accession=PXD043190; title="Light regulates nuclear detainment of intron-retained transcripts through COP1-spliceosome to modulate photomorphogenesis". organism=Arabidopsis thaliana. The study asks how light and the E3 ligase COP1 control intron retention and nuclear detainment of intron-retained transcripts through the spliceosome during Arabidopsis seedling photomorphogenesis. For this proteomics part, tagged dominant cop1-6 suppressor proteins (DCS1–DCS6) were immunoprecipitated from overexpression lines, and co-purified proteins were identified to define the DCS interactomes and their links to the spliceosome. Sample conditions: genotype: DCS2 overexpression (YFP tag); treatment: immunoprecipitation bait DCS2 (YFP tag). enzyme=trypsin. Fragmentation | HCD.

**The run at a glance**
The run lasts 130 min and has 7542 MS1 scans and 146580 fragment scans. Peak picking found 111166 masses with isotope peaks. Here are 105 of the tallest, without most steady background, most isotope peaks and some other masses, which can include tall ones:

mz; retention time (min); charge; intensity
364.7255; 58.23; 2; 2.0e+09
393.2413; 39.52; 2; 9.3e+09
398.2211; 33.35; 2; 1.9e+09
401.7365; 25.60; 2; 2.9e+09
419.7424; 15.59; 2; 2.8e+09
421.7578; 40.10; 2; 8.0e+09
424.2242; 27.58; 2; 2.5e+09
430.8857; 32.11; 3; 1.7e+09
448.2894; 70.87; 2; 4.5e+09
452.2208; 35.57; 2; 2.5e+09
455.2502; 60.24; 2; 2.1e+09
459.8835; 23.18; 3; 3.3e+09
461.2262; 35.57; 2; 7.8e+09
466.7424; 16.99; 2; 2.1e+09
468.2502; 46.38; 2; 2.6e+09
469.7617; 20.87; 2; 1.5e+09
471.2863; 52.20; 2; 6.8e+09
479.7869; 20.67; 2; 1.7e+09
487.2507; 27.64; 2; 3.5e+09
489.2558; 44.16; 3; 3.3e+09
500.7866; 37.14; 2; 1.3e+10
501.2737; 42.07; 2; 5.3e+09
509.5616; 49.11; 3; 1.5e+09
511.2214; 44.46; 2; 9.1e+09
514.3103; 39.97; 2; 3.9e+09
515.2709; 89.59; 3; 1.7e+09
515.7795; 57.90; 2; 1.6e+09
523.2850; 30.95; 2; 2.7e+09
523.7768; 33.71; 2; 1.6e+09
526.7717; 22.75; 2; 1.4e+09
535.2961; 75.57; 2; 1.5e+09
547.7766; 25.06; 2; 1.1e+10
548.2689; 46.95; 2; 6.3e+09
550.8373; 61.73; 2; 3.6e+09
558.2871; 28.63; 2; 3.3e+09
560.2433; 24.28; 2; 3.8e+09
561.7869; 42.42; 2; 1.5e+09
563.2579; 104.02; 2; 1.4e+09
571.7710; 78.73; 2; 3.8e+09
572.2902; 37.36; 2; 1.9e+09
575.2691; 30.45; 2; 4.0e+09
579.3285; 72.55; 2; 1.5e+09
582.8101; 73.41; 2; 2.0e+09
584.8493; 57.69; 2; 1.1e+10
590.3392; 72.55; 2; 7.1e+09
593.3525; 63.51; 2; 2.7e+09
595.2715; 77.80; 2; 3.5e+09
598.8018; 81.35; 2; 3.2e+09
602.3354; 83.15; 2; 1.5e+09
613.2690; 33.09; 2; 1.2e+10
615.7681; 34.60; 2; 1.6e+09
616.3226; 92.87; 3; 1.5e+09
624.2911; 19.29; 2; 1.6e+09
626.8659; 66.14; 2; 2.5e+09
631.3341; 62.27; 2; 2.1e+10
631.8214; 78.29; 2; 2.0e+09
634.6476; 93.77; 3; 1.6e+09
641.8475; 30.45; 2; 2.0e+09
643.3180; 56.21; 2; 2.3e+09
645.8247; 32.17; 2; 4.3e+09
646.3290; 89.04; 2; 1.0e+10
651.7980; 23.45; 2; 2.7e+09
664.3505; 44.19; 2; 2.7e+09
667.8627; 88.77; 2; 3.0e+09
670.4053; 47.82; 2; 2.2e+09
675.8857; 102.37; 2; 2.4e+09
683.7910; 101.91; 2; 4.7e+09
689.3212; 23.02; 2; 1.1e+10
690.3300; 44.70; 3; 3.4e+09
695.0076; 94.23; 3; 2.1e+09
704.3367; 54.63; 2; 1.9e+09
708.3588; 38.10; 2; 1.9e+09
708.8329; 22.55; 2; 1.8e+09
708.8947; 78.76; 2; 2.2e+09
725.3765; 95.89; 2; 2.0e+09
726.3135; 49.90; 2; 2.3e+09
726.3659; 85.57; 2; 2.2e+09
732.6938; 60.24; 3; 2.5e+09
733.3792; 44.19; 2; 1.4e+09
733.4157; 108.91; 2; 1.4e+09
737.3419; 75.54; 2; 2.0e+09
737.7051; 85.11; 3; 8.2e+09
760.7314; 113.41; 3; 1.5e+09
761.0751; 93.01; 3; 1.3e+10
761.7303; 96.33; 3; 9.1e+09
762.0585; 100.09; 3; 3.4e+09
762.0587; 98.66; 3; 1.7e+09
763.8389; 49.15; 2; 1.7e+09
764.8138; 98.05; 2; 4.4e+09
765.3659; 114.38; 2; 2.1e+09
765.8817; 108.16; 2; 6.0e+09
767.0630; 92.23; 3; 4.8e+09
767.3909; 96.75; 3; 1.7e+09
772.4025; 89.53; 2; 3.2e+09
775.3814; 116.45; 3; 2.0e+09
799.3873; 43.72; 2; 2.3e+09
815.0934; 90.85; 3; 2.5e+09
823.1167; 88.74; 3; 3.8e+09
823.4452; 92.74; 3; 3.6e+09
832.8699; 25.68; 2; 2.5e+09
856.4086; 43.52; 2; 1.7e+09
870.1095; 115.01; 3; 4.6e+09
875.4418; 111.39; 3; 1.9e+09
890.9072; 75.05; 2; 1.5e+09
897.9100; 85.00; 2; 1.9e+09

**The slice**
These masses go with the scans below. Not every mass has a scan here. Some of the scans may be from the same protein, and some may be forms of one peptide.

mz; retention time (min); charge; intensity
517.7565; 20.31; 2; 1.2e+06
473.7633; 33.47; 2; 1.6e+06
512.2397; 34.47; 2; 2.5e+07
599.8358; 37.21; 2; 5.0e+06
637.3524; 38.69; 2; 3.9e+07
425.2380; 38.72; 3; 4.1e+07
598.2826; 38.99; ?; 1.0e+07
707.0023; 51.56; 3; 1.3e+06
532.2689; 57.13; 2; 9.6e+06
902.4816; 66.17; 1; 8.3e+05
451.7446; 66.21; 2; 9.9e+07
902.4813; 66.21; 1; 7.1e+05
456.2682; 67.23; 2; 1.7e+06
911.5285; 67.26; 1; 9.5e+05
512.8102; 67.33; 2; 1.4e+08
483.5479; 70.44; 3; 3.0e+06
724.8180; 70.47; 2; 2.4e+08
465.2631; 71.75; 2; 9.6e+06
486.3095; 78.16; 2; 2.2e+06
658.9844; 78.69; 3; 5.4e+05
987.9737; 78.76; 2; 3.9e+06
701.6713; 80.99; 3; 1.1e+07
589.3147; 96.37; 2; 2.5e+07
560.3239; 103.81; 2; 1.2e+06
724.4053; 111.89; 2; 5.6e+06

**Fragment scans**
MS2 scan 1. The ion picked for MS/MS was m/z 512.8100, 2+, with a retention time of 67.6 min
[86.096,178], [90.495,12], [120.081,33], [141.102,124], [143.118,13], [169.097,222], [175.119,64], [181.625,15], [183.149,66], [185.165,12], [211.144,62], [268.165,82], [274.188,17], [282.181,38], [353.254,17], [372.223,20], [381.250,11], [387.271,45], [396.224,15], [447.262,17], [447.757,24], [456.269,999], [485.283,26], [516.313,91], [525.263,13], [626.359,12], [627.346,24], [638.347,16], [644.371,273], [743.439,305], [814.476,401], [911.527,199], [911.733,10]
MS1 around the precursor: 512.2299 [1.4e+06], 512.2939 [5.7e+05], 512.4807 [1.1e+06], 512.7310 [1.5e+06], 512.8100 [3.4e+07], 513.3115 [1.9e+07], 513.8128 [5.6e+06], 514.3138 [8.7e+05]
Annotated peaks: 456.269 (y8²⁺) | 814.476 (y7) | 743.439 (y6) | 644.371 (y5) | 169.097 (int. PA) | 911.527 (y8) | 86.096 (imm L/I) | 141.102 (int. PA-CO) | 516.313 (y4) | 268.165 (int. PAV) | 183.149 (a2) | 175.119 (y1) | 211.144 (b2) | 387.271 (y3) | 282.181 (b3) | 447.757 (y8-NH3²⁺) | 627.346 (y5-NH3) | 372.223 (y6²⁺) | 274.188 (y2) | 447.262 (y8-H2O²⁺) | 353.254 (a4) | 638.347 (b6) | 396.224 (int. PAVQ) | 525.263 (int. PAVQE) | 626.359 (y5-H2O) | 381.250 (b4)
Peptide call: IPAVQELVR
Match confidence: 99%
Other possibilities: none

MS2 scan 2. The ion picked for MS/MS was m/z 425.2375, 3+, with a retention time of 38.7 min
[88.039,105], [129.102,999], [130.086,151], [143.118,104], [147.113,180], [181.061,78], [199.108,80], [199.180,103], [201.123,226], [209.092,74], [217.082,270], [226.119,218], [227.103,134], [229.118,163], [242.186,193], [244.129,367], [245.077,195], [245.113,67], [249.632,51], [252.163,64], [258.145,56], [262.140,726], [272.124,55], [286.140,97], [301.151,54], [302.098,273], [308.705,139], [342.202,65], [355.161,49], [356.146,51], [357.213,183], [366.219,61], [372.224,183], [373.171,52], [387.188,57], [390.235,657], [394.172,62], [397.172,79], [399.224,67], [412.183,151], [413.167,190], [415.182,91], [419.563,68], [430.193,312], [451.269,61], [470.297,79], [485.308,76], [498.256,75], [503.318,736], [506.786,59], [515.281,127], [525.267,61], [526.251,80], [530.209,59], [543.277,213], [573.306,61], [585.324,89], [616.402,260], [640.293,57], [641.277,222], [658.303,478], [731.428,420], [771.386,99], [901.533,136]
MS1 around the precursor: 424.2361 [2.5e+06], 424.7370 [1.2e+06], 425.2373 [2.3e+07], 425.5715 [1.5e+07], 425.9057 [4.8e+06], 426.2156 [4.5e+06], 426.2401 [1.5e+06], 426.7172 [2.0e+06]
Annotated peaks: 129.102 (y1-H2O) | 503.318 (y4) | 262.140 (y2) | 390.235 (y3) | 658.303 (b6) | 731.428 (y6) | 244.129 (b2) | 430.193 (b4) | 302.098 (int. DEG) | 217.082 (int. DE-CO) | 616.402 (y5) | 201.123 (int. ID-CO) | 641.277 (b6-NH3) | 226.119 (b2-H2O) | 543.277 (b5) | 245.077 (int. DE) | 242.186 (int. LK) | 413.167 (b4-NH3) | 357.213 (y6-H2O²⁺) | 372.224 (y3-H2O) | 147.113 (y1) | 229.118 (int. ID) | 130.086 (y1-NH3) | 412.183 (b4-H2O) | 308.705 (y5²⁺) | 901.533 (y8) | 227.103 (b2-NH3) | 515.281 (a5) | 88.039 (imm D) | 771.386 (b7) | 286.140 (int. GID) | 415.182 (int. DEGI) | 526.251 (b5-NH3) | 470.297 (int. DLLK) | 485.308 (y4-H2O) | 419.563 (p-NH3³⁺) | 245.113 (y2-NH3) | 399.224 (int. GIDL) | 342.202 (int. IDL) | 252.163 (y4²⁺) | 573.306 (y10²⁺) | 451.269 (y8²⁺) | 366.219 (y6²⁺) | 525.267 (b5-H2O) | 506.786 (b9²⁺) | 640.293 (b6-H2O) | 373.171 (b3) | 356.146 (b3-NH3) | 355.161 (b3-H2O)
Peptide call: KDEGIDLLKDK
Match confidence: 99%
Other possibilities: none

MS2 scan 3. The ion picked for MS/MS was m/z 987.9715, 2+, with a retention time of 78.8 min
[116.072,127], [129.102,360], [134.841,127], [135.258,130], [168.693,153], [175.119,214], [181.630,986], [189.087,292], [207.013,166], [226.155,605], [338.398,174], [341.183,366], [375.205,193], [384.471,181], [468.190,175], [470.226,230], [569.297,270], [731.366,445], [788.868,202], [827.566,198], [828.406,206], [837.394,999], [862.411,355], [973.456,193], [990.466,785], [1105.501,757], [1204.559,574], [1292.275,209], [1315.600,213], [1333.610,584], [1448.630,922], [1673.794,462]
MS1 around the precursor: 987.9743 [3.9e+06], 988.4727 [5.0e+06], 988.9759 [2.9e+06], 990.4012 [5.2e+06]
Annotated peaks: 837.394 (y14²⁺) | 1448.630 (y12) | 990.466 (y8) | 1105.501 (y9) | 226.155 (int. PK) | 1333.610 (y11) | 1204.559 (y10) | 1673.794 (y14) | 731.366 (y6) | 341.183 (int. PKD) | 862.411 (y7) | 189.087 (b2) | 569.297 (int. PKDEV) | 470.226 (int. PKDE) | 175.119 (y1) | 1315.600 (y11-H2O) | 788.868 (y13²⁺)
Peptide call: STLPKDEVDQMVQEAER
Match confidence: 99%
Other possibilities: none

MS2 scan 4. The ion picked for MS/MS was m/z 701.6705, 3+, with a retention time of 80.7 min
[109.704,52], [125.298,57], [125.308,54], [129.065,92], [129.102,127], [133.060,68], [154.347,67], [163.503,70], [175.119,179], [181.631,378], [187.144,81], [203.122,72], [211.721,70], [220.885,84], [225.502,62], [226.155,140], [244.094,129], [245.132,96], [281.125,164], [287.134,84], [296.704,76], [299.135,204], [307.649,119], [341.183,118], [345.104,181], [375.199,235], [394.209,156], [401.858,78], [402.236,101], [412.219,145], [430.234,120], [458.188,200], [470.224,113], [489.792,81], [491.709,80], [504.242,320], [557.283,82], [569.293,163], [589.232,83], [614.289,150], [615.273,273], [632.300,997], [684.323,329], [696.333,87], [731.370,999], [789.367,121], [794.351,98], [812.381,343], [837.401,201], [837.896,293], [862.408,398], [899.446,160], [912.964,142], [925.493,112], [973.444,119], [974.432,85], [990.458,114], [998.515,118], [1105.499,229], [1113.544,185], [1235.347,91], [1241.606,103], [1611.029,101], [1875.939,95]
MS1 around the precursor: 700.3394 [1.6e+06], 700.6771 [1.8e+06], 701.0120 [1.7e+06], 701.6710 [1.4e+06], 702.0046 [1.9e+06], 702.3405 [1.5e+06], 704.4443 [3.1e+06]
Relative to scan 3, the neutral mass is about 128.06 Da heavier. Recurring here: that scan's y1, y6, y7, y8, y9 and y14²⁺.
Annotated peaks: 731.370 (y6) | 632.300 (y5) | 862.408 (y7) | 684.323 (int. PKDEVD) | 504.242 (y4) | 837.896 (y14²⁺ 13C) | 615.273 (y5-NH3) | 375.199 (y3) | 1105.499 (y9) | 299.135 (b4-H2O) | 837.401 (y14²⁺) | 458.188 (int. QEAE) | 1113.544 (b11) | 175.119 (y1) | 569.293 (int. PKDEV) | 899.446 (b9) | 614.289 (y5-H2O) | 412.219 (b5-H2O) | 226.155 (int. PK) | 244.094 (int. DQ) | 430.234 (b5) | 307.649 (y5-H2O²⁺) | 973.444 (y8-NH3) | 341.183 (int. PKD) | 998.515 (b10) | 990.458 (y8) | 470.224 (int. PKDE) | 1241.606 (b12) | 402.236 (a5) | 129.065 (b2) | 287.134 (y2-NH3)
Peptide call: GASTLPKDEVDQMVQEAER
Match confidence: 99%
Other possibilities: none

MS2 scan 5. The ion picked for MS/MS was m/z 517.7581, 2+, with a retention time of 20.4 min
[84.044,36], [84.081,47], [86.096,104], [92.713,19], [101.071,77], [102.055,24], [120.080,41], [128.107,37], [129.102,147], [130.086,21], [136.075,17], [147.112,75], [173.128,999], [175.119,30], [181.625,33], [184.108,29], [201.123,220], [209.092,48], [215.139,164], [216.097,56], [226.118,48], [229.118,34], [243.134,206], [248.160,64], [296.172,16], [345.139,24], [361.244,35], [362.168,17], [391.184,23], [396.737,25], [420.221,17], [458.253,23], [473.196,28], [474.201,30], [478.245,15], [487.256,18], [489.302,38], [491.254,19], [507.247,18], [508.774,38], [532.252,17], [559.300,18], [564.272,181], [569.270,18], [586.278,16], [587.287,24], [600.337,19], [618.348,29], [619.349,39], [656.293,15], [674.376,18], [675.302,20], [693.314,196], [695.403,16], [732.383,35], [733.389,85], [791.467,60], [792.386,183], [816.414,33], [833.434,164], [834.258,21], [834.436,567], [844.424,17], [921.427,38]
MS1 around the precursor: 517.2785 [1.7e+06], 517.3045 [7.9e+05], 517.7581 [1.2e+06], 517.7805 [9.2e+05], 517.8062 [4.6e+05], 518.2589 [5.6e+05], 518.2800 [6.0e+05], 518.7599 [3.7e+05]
Annotated peaks: 243.134 (b2) | 693.314 (y7) | 792.386 (y8) | 564.272 (y6) | 215.139 (a2) | 86.096 (imm L/I) | 921.427 (y9) | 84.044 (imm E-H2O) | 175.119 (y1) | 102.055 (imm E) | 675.302 (y7-H2O) | 507.247 (y5) | 420.221 (y4)
Peptide call: LEVEGSSGTR
Match confidence: 99%
Other possibilities: none
Likely interfering peptide: TVTNEQLTK (2+), giving 147.112 (y1) | 201.123 (b2) | 248.160 (y2) | 361.244 (y3) | 489.302 (y4) | 618.348 (y5) | 732.383 (y6) | 833.434 (y7)

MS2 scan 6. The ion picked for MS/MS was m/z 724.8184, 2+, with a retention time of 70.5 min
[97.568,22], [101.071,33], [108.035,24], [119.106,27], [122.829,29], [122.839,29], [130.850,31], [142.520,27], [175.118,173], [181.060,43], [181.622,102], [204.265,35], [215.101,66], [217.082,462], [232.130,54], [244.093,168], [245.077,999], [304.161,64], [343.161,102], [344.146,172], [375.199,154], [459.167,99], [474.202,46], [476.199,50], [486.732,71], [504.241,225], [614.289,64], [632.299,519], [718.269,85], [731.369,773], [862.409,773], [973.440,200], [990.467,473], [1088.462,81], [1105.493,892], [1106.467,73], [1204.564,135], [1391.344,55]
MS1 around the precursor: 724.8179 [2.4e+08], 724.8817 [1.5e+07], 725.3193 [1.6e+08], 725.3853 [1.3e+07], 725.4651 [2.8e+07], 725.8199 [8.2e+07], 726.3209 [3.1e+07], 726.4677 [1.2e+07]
Compared with scan 3, this peptide measures about 526.31 Da lighter. Recurring here: that scan's y1, y6, y7, y8, y9 and y10.
Annotated peaks: 245.077 (b2) | 1105.493 (y9) | 731.369 (y6) | 862.409 (y7) | 632.299 (y5) | 990.467 (y8) | 217.082 (a2) | 504.241 (y4) | 973.440 (y8-NH3) | 175.118 (y1) | 344.146 (b3) | 244.093 (int. DQ) | 375.199 (y3) | 1204.564 (y10) | 343.161 (int. VDQ) | 459.167 (b4) | 718.269 (b6) | 1088.462 (y9-NH3) | 486.732 (y8-H2O²⁺) | 215.101 (int. VD) | 614.289 (y5-H2O) | 304.161 (y2) | 474.202 (int. VDQM) | 101.071 (imm Q)
Peptide call: DEVDQMVQEAER
Match confidence: 99%
Other possibilities: none

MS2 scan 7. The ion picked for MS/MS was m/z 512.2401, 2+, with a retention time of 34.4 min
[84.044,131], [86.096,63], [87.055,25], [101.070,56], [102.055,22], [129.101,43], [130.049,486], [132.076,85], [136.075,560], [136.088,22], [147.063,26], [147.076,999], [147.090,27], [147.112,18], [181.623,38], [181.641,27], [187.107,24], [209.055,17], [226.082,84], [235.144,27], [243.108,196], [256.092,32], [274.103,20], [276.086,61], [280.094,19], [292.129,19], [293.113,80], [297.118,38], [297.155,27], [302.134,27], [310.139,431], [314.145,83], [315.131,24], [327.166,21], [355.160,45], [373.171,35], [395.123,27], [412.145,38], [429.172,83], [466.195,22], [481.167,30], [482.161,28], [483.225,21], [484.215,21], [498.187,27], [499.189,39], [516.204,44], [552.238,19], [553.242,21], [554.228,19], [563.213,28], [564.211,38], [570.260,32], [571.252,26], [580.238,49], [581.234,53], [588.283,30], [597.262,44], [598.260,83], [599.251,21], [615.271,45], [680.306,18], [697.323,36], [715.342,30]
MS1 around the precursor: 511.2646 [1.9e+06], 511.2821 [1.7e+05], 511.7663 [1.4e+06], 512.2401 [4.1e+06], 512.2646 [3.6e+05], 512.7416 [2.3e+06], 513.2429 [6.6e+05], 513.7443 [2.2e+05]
Annotated peaks: 147.076 (y1) | 136.075 (imm Y) | 130.049 (y1-NH3) | 310.139 (y2) | 243.108 (b2) | 84.044 (imm Q-NH3) | 226.082 (b2-NH3) | 429.172 (b4) | 314.145 (b3) | 293.113 (y2-NH3) | 101.070 (imm Q) | 615.271 (b6) | 597.262 (b6-H2O) | 516.204 (b5) | 297.118 (b3-NH3) | 412.145 (b4-NH3) | 373.171 (int. ADSV) | 256.092 (int. ADS-H2O) | 302.134 (int. DSV) | 87.055 (a1) | 315.131 (int. QAD) | 187.107 (int. SV) | 274.103 (int. ADS) | 292.129 (y2-H2O)
Peptide call: NQADSVVYQ
Match confidence: 99%
Other possibilities: none

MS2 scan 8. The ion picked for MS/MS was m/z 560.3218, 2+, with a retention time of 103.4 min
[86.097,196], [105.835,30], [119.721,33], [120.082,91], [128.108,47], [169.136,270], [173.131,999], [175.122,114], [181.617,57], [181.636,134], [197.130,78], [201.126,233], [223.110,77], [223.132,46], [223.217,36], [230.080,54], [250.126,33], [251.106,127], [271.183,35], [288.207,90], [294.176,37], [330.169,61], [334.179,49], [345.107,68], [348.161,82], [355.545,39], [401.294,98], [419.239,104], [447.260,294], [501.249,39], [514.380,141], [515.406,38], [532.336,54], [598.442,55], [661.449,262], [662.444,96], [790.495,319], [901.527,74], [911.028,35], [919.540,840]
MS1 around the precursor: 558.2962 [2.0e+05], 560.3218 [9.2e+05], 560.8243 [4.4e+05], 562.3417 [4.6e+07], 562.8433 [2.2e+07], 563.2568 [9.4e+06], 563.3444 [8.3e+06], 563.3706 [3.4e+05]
Annotated peaks: 173.131 (a2) | 919.540 (y7) | 790.495 (y6) | 661.449 (y5) | 201.126 (b2) | 86.097 (imm L/I) | 514.380 (y4) | 175.122 (y1) | 401.294 (y3) | 120.082 (imm F) | 288.207 (y2) | 901.527 (y7-H2O) | 330.169 (b3) | 271.183 (y2-NH3)
Peptide call: SIEEFLLLR
Match confidence: 99%
Other possibilities: none

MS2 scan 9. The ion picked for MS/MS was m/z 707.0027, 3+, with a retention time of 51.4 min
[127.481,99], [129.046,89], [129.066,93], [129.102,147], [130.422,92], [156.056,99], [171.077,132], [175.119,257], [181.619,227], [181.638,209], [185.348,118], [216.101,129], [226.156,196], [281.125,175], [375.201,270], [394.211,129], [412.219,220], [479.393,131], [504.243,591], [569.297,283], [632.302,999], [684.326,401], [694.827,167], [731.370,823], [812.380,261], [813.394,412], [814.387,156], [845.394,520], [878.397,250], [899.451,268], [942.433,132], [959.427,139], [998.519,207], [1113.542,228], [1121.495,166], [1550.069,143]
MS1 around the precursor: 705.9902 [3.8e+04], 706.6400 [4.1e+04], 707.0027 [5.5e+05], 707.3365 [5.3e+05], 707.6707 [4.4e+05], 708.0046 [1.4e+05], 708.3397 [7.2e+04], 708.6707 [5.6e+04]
Compared with scan 4, the neutral mass is about 16.00 Da heavier. Recurring here: scan 4's b9, b10, b11, y1, y3, y4, y5 and y6. Moved by the same mass, divided by the ion's charge: scan 4's y7 to 878.397, y9 to 1121.495, y14²⁺ to 845.394.
Annotated peaks: 632.302 (y5) | 731.370 (y6) | 504.243 (y4) | 845.394 (y14²⁺) | 813.394 (y14-CH4SO²⁺) | 684.326 (int. PKDEVD) | 569.297 (int. PKDEV) | 375.201 (y3) | 899.451 (b9) | 175.119 (y1) | 878.397 (y7) | 1113.542 (b11) | 412.219 (b5-H2O) | 998.519 (b10) | 226.156 (int. PK) | 694.827 (b13²⁺) | 1121.495 (y9) | 216.101 (b3) | 129.066 (b2)
Peptide call: GASTLPKDEVDQM[+15.9949]VQEAER
Match confidence: 99%
Other possibilities: none

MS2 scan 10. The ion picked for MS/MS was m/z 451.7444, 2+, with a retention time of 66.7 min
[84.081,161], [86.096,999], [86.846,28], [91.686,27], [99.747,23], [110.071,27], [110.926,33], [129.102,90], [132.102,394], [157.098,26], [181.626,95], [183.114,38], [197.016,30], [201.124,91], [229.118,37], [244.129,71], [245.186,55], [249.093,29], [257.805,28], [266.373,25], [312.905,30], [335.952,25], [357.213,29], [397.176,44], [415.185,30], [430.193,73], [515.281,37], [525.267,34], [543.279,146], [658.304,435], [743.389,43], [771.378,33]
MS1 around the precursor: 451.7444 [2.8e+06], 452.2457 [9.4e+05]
Relative to scan 2, this peptide measures about 371.22 Da lighter. Shared peaks include scan 2's b2, b4, b5 and b6. Moved by the same mass: scan 2's y4 to 132.102 (y1 here), y5 to 245.186 (y2 here).
Annotated peaks: 86.096 (imm L/I) | 658.304 (b6) | 132.102 (y1) | 84.081 (imm K-NH3) | 543.279 (b5) | 201.124 (int. ID-CO) | 430.193 (b4) | 244.129 (b2) | 245.186 (y2) | 515.281 (a5) | 229.118 (int. ID) | 525.267 (b5-H2O) | 415.185 (int. DEGI)
Peptide call: KDEGIDLL
Match confidence: 99%
Other possibilities: none

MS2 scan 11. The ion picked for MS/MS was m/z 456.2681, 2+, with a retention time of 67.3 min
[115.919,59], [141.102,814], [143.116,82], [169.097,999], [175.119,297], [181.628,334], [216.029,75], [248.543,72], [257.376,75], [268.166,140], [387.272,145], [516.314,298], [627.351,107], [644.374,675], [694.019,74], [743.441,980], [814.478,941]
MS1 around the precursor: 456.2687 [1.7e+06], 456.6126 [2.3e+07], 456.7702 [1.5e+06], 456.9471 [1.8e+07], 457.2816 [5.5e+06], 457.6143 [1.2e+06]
Against scan 1, this peptide measures about 113.08 Da lighter. Recurring here: scan 1's y1, y3, y4, y5, y6 and y7. Shifted by that mass: that scan's b3 to 169.097 (b2 here), b4 to 268.166 (b3 here).
Annotated peaks: 169.097 (b2) | 743.441 (y6) | 814.478 (y7) | 141.102 (a2) | 644.374 (y5) | 516.314 (y4) | 175.119 (y1) | 387.272 (y3) | 268.166 (b3) | 627.351 (y5-NH3)
Peptide call: PAVQELVR
Match confidence: 99%
Other possibilities: none

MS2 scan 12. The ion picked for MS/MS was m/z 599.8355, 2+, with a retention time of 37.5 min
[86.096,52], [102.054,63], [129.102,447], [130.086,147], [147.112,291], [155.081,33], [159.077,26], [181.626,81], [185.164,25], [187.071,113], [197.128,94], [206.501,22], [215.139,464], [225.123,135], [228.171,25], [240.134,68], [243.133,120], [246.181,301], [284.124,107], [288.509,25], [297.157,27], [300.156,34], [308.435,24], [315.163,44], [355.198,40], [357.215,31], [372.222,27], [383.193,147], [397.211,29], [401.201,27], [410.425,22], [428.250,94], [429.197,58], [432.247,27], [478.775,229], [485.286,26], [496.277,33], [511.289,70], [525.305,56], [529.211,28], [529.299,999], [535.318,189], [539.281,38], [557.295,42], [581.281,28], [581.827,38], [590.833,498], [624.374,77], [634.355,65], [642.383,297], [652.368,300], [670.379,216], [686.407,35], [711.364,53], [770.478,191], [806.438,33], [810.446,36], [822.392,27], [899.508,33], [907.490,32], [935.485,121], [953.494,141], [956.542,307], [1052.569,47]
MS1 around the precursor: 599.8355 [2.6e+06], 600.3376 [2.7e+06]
Annotated peaks: 529.299 (y5) | 590.833 (p-H2O²⁺) | 215.139 (a2) | 129.102 (y1-H2O) | 956.542 (y9) | 246.181 (y2) | 652.368 (b6-H2O) | 642.383 (y6) | 147.112 (y1) | 478.775 (y9²⁺) | 670.379 (b6) | 770.478 (y7) | 535.318 (y10²⁺) | 383.193 (int. PGEV) | 130.086 (y1-NH3) | 953.494 (b9) | 225.123 (b2-H2O) | 935.485 (b9-H2O) | 243.133 (b2) | 187.071 (int. GE) | 284.124 (int. PGE) | 428.250 (int. LGEK) | 624.374 (y6-H2O) | 511.289 (y5-H2O) | 102.054 (a1) | 429.197 (b4) | 86.096 (imm L/I) | 1052.569 (b10) | 557.295 (b5) | 539.281 (b5-H2O) | 300.156 (b3) | 806.438 (b8-H2O) | 155.081 (int. PG) | 357.215 (y3-H2O) | 397.211 (int. IPGE) | 401.201 (a4) | 432.247 (y4) | 159.077 (int. GE-CO) | 228.171 (y2-H2O)
Peptide call: ELGEKIPGEVK
Match confidence: 99%
Other possibilities: none

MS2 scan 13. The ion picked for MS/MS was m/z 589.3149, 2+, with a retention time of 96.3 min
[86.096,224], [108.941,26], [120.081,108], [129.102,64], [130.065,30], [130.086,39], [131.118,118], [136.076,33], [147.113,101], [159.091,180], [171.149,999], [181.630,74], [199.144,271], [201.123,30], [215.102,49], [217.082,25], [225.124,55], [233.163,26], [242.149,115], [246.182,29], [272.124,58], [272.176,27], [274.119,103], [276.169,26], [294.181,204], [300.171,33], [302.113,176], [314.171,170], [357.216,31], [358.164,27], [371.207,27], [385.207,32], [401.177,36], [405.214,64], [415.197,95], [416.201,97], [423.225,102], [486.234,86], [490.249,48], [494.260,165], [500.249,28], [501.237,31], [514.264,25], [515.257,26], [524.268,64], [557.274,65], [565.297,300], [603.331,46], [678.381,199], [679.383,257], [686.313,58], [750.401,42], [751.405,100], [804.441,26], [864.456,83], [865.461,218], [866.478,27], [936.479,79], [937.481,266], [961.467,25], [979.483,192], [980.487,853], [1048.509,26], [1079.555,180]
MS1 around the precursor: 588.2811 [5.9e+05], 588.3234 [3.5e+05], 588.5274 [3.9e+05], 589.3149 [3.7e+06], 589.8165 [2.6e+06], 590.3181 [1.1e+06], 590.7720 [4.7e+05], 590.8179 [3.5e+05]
Annotated peaks: 171.149 (a2) | 565.297 (y5) | 199.144 (b2) | 86.096 (imm L/I) | 294.181 (y2) | 678.381 (y6) | 979.483 (y8) | 159.091 (imm W) | 302.113 (int. DW) | 314.171 (b3) | 494.260 (y4) | 120.081 (imm F) | 274.119 (int. DW-CO) | 423.225 (y3) | 147.113 (y1) | 415.197 (int. DWL) | 486.234 (int. DWLA) | 864.456 (y7) | 405.214 (y3-H2O) | 129.102 (y1-H2O) | 272.124 (int. AAE) | 215.102 (int. VD) | 490.249 (y8²⁺) | 130.086 (y1-NH3) | 300.171 (int. WL) | 385.207 (int. LAAE) | 500.249 (b4) | 371.207 (int. WLA) | 272.176 (int. WL-CO) | 276.169 (y2-H2O) | 961.467 (y8-H2O) | 514.264 (int. VDWL)
Peptide call: VVDWLAAEFK
Match confidence: 99%
Other possibilities: none

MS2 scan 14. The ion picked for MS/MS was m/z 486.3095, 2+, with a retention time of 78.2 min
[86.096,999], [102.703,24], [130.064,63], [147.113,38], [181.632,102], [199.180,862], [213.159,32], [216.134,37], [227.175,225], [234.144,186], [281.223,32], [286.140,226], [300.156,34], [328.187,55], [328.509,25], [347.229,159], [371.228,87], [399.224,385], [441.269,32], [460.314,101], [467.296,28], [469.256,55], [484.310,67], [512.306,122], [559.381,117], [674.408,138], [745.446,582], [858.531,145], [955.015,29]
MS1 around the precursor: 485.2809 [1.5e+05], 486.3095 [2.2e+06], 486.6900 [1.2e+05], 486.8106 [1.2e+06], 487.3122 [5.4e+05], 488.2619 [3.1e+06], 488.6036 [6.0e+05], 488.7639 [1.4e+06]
Annotated peaks: 86.096 (imm L/I) | 199.180 (a2) | 745.446 (y7) | 399.224 (int. LADV) | 286.140 (int. ADV) | 227.175 (b2) | 234.144 (y2) | 347.229 (y3) | 858.531 (y8) | 674.408 (y6) | 512.306 (b5) | 559.381 (y5) | 460.314 (y4) | 484.310 (a5) | 328.187 (int. DVL) | 147.113 (y1) | 216.134 (y2-H2O) | 300.156 (int. LAD) | 213.159 (int. VL) | 441.269 (int. DVLI)
Peptide call: LLADVLISK
Match confidence: 99%
Other possibilities: none

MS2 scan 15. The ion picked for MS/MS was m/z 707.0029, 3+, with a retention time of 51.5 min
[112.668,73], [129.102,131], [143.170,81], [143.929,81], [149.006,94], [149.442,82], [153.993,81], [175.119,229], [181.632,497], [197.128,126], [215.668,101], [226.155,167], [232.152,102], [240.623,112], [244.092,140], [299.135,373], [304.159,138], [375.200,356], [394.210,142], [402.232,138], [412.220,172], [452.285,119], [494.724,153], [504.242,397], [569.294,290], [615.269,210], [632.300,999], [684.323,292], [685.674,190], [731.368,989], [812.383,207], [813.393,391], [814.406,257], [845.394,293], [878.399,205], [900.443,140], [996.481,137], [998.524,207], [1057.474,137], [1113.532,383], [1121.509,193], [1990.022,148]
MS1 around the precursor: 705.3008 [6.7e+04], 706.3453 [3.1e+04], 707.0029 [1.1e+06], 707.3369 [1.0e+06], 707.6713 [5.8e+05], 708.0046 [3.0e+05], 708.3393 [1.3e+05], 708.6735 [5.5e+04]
The same precursor as scan 9 and at about the same time. The peaks in common include scan 9's y1, y3, y4, y5, y6, y7, y9 and y14²⁺.
Annotated peaks: 632.300 (y5) | 731.368 (y6) | 504.242 (y4) | 813.393 (y14-CH4SO²⁺) | 1113.532 (b11) | 299.135 (b4-H2O) | 375.200 (y3) | 845.394 (y14²⁺) | 684.323 (int. PKDEVD) | 569.294 (int. PKDEV) | 814.406 (y7-CH4SO) | 175.119 (y1) | 615.269 (y5-NH3) | 998.524 (b10) | 878.399 (y7) | 1121.509 (y9) | 685.674 (p-CH4SO³⁺) | 412.220 (b5-H2O) | 226.155 (int. PK) | 494.724 (y8-H2O²⁺) | 244.092 (int. DQ) | 304.159 (y2)
Peptide call: GASTLPKDEVDQM[+15.9949]VQEAER
Match confidence: 99%
Other possibilities: none

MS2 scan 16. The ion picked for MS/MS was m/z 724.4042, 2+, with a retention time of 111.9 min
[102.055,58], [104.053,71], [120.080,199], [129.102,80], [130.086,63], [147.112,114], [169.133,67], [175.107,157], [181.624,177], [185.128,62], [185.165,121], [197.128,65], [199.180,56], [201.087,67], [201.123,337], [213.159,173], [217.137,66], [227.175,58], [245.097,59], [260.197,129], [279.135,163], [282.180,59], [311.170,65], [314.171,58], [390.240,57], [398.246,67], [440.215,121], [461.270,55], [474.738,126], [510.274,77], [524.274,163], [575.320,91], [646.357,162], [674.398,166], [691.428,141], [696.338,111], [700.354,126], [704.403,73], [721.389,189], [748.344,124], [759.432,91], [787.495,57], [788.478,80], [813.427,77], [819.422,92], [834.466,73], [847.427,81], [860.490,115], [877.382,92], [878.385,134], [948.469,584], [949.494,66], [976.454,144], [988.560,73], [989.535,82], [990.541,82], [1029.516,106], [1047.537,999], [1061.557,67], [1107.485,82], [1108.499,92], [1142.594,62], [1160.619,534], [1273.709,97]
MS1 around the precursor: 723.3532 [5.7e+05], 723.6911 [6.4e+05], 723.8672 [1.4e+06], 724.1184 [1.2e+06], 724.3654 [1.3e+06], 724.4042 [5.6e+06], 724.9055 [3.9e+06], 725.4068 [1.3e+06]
Annotated peaks: 1047.537 (b9) | 948.469 (b8) | 1160.619 (b10) | 201.123 (b2) | 120.080 (imm F) | 213.159 (int. VI) | 524.274 (b9²⁺) | 175.107 (y2) | 474.738 (b8²⁺) | 185.165 (int. VI-CO) | 1029.516 (b9-H2O) | 1273.709 (b11) | 819.422 (b7) | 704.403 (b6) | 102.055 (imm E) | 227.175 (int. IL) | 199.180 (int. IL-CO)
Peptide call: LSFKDIDEVILVG
Match confidence: 99%
Other possibilities: none

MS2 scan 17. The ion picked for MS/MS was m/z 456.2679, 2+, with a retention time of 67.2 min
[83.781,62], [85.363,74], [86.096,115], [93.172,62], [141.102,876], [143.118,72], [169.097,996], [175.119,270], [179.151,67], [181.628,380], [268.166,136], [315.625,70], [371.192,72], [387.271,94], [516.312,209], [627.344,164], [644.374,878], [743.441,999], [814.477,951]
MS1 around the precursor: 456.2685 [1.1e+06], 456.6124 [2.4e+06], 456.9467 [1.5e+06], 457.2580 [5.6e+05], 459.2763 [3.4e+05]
Same precursor as scan 11 and at about the same time. The peaks in common include scan 11's b2, b3, y1, y3, y4, y5, y6 and y7.
Annotated peaks: 743.441 (y6) | 169.097 (b2) | 814.477 (y7) | 644.374 (y5) | 141.102 (a2) | 175.119 (y1) | 516.312 (y4) | 627.344 (y5-NH3) | 268.166 (b3) | 86.096 (imm L/I) | 387.271 (y3) | 371.192 (int. QEL)
Peptide call: PAVQELVR
Match confidence: 99%
Other possibilities: none

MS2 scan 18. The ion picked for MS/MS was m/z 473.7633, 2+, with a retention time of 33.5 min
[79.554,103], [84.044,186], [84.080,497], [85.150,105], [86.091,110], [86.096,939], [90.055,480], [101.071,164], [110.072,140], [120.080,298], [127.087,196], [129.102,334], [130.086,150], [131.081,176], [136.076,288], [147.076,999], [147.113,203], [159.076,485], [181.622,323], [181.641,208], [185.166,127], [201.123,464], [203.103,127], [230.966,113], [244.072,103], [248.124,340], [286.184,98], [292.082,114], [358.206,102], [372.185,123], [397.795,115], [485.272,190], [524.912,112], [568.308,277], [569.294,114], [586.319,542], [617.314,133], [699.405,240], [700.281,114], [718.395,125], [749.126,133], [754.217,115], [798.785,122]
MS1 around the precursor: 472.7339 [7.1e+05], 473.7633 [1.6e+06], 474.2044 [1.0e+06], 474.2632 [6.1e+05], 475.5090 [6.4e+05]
Annotated peaks: 147.076 (y2) | 86.096 (imm L/I) | 586.319 (b5) | 84.080 (imm K-NH3) | 159.076 (int. TG) | 90.055 (y1) | 248.124 (y3) | 568.308 (b5-H2O) | 699.405 (b6) | 485.272 (b4) | 84.044 (imm Q-NH3) | 131.081 (int. TG-CO) | 101.071 (imm Q) | 372.185 (b3) | 569.294 (b5-NH3)
Peptide call: KQDITITGA
Match confidence: 99%
Other possibilities: none

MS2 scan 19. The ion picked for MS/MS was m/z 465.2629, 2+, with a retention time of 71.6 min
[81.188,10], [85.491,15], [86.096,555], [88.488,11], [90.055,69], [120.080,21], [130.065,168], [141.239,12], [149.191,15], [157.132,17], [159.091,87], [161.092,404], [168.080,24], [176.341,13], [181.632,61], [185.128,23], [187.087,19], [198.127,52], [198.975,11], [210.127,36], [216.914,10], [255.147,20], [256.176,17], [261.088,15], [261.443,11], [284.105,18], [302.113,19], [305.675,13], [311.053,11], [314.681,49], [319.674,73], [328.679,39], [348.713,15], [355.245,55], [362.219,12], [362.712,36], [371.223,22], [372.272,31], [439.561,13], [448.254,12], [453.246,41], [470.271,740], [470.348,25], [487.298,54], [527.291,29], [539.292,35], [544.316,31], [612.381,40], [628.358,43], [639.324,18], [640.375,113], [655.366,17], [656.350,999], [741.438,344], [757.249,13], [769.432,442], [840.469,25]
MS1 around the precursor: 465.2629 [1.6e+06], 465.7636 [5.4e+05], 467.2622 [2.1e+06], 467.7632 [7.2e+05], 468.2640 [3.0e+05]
Annotated peaks: 656.350 (b5) | 470.271 (b4) | 86.096 (imm L/I) | 769.432 (b6) | 161.092 (y2) | 741.438 (a6) | 159.091 (imm W) | 319.674 (b5-H2O²⁺) | 90.055 (y1) | 355.245 (b3) | 628.358 (a5) | 453.246 (b4-NH3) | 328.679 (b5²⁺) | 840.469 (b7) | 185.128 (int. LA) | 302.113 (int. DW) | 639.324 (b5-NH3) | 157.132 (int. LA-CO) | 256.176 (b2)
Peptide call: RVVDWLAA
Match confidence: 99%
Other possibilities: none

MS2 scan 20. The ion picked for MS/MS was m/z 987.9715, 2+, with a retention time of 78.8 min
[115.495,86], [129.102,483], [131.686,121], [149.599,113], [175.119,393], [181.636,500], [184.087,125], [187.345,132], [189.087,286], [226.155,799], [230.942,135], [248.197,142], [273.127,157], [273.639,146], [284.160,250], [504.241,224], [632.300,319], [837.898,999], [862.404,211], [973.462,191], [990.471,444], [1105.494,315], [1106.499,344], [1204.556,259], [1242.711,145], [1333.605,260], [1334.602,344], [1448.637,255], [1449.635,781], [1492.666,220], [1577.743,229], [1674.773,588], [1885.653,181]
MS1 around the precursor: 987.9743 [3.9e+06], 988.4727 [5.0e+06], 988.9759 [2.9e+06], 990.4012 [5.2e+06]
Same precursor as scan 3 and at about the same time. Recurring here: scan 3's b2, y1, y7, y8, y9, y10, y11 and y12.
Annotated peaks: 990.471 (y8) | 175.119 (y1) | 1334.602 (y11 13C) | 1106.499 (y9 13C) | 632.300 (y5) | 1105.494 (y9) | 189.087 (b2) | 1333.605 (y11) | 1204.556 (y10) | 1448.637 (y12) | 284.160 (b3-H2O) | 504.241 (y4) | 862.404 (y7)
Peptide call: STLPKDEVDQMVQEAER
Match confidence: 99%
Other possibilities: none

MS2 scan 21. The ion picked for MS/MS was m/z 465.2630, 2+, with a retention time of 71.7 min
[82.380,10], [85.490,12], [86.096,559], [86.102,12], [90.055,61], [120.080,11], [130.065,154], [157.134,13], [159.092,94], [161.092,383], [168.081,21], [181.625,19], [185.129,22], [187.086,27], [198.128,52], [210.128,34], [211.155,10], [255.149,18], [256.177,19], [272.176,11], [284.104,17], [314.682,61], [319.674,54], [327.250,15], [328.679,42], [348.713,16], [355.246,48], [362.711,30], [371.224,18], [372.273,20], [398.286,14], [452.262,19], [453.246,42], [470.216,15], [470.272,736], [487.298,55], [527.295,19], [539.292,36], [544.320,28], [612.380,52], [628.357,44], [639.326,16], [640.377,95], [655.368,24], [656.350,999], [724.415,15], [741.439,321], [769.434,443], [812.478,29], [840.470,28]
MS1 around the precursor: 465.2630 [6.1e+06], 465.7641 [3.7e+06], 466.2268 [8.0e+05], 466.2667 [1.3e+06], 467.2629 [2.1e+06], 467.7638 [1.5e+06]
Same precursor as scan 19 and at about the same time. Shared peaks include that scan's b3, b4, b5, b5²⁺, b6, b7, y1 and y2.
Annotated peaks: 656.350 (b5) | 470.272 (b4) | 86.096 (imm L/I) | 769.434 (b6) | 161.092 (y2) | 741.439 (a6) | 159.092 (imm W) | 90.055 (y1) | 319.674 (b5-H2O²⁺) | 355.246 (b3) | 628.357 (a5) | 453.246 (b4-NH3) | 328.679 (b5²⁺) | 812.478 (a7) | 840.470 (b7) | 185.129 (int. LA) | 256.177 (b2) | 452.262 (b4-H2O) | 639.326 (b5-NH3) | 327.250 (a3) | 157.134 (int. LA-CO)
Peptide call: RVVDWLAA
Match confidence: 99%
Other possibilities: none

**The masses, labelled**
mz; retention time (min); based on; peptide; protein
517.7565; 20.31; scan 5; LEVEGSSGTR; DJ1C
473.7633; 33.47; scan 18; KQDITITGA; HSP70-6 (or a close relative)
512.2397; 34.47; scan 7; NQADSVVYQ; HSP70-6 (or a close relative)
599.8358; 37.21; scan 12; ELGEKIPGEVK; HSP70-6
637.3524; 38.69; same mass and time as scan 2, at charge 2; KDEGIDLLKDK; HSP70-6 (or a close relative)
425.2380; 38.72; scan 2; KDEGIDLLKDK; HSP70-6 (or a close relative)
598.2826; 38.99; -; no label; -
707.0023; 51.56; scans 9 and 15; GASTLPKDEVDQM[+15.9949]VQEAER; HSP70-6
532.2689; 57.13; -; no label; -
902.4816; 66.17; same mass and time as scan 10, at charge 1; KDEGIDLL; HSP70-6 (or a close relative)
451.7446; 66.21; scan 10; KDEGIDLL; HSP70-6 (or a close relative)
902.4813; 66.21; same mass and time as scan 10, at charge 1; KDEGIDLL; HSP70-6 (or a close relative)
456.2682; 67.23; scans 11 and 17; PAVQELVR; HSP70-6
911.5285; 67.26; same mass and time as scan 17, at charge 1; PAVQELVR; HSP70-6
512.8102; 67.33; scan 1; IPAVQELVR; HSP70-6
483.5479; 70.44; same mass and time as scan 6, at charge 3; DEVDQMVQEAER; HSP70-6
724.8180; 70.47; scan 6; DEVDQMVQEAER; HSP70-6
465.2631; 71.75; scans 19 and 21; RVVDWLAA; HSP70-6
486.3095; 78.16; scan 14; LLADVLISK; DJ1C
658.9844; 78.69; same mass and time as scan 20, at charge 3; STLPKDEVDQMVQEAER; HSP70-6
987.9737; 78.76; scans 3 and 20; STLPKDEVDQMVQEAER; HSP70-6
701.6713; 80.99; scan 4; GASTLPKDEVDQMVQEAER; HSP70-6
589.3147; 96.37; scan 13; VVDWLAAEFK; HSP70-6
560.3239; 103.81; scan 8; SIEEFLLLR; DJ1C
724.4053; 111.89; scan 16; LSFKDIDEVILVG; HSP70-6 (or a close relative)

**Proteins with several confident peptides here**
- Scans 1, 2, 3, 4, 6, 7, 9, 10, 11, 12, 13, 15, 16, 17, 18, 19, 20 and 21: 13 peptides of Heat shock 70 kDa protein 6, chloroplastic (HSP70-6, Q9STW6). These scans cover residues 306-327, 400-412, 417-425, 567-592, 608-616 and 623-633 of its 718 residues. 5 of the peptides could also come from a close relative.
- Scans 5, 8 and 14: 3 peptides of Protein DJ-1 homolog C (DJ1C, Q8VY09). These scans cover residues 122-140 and 257-265 of its 472 residues.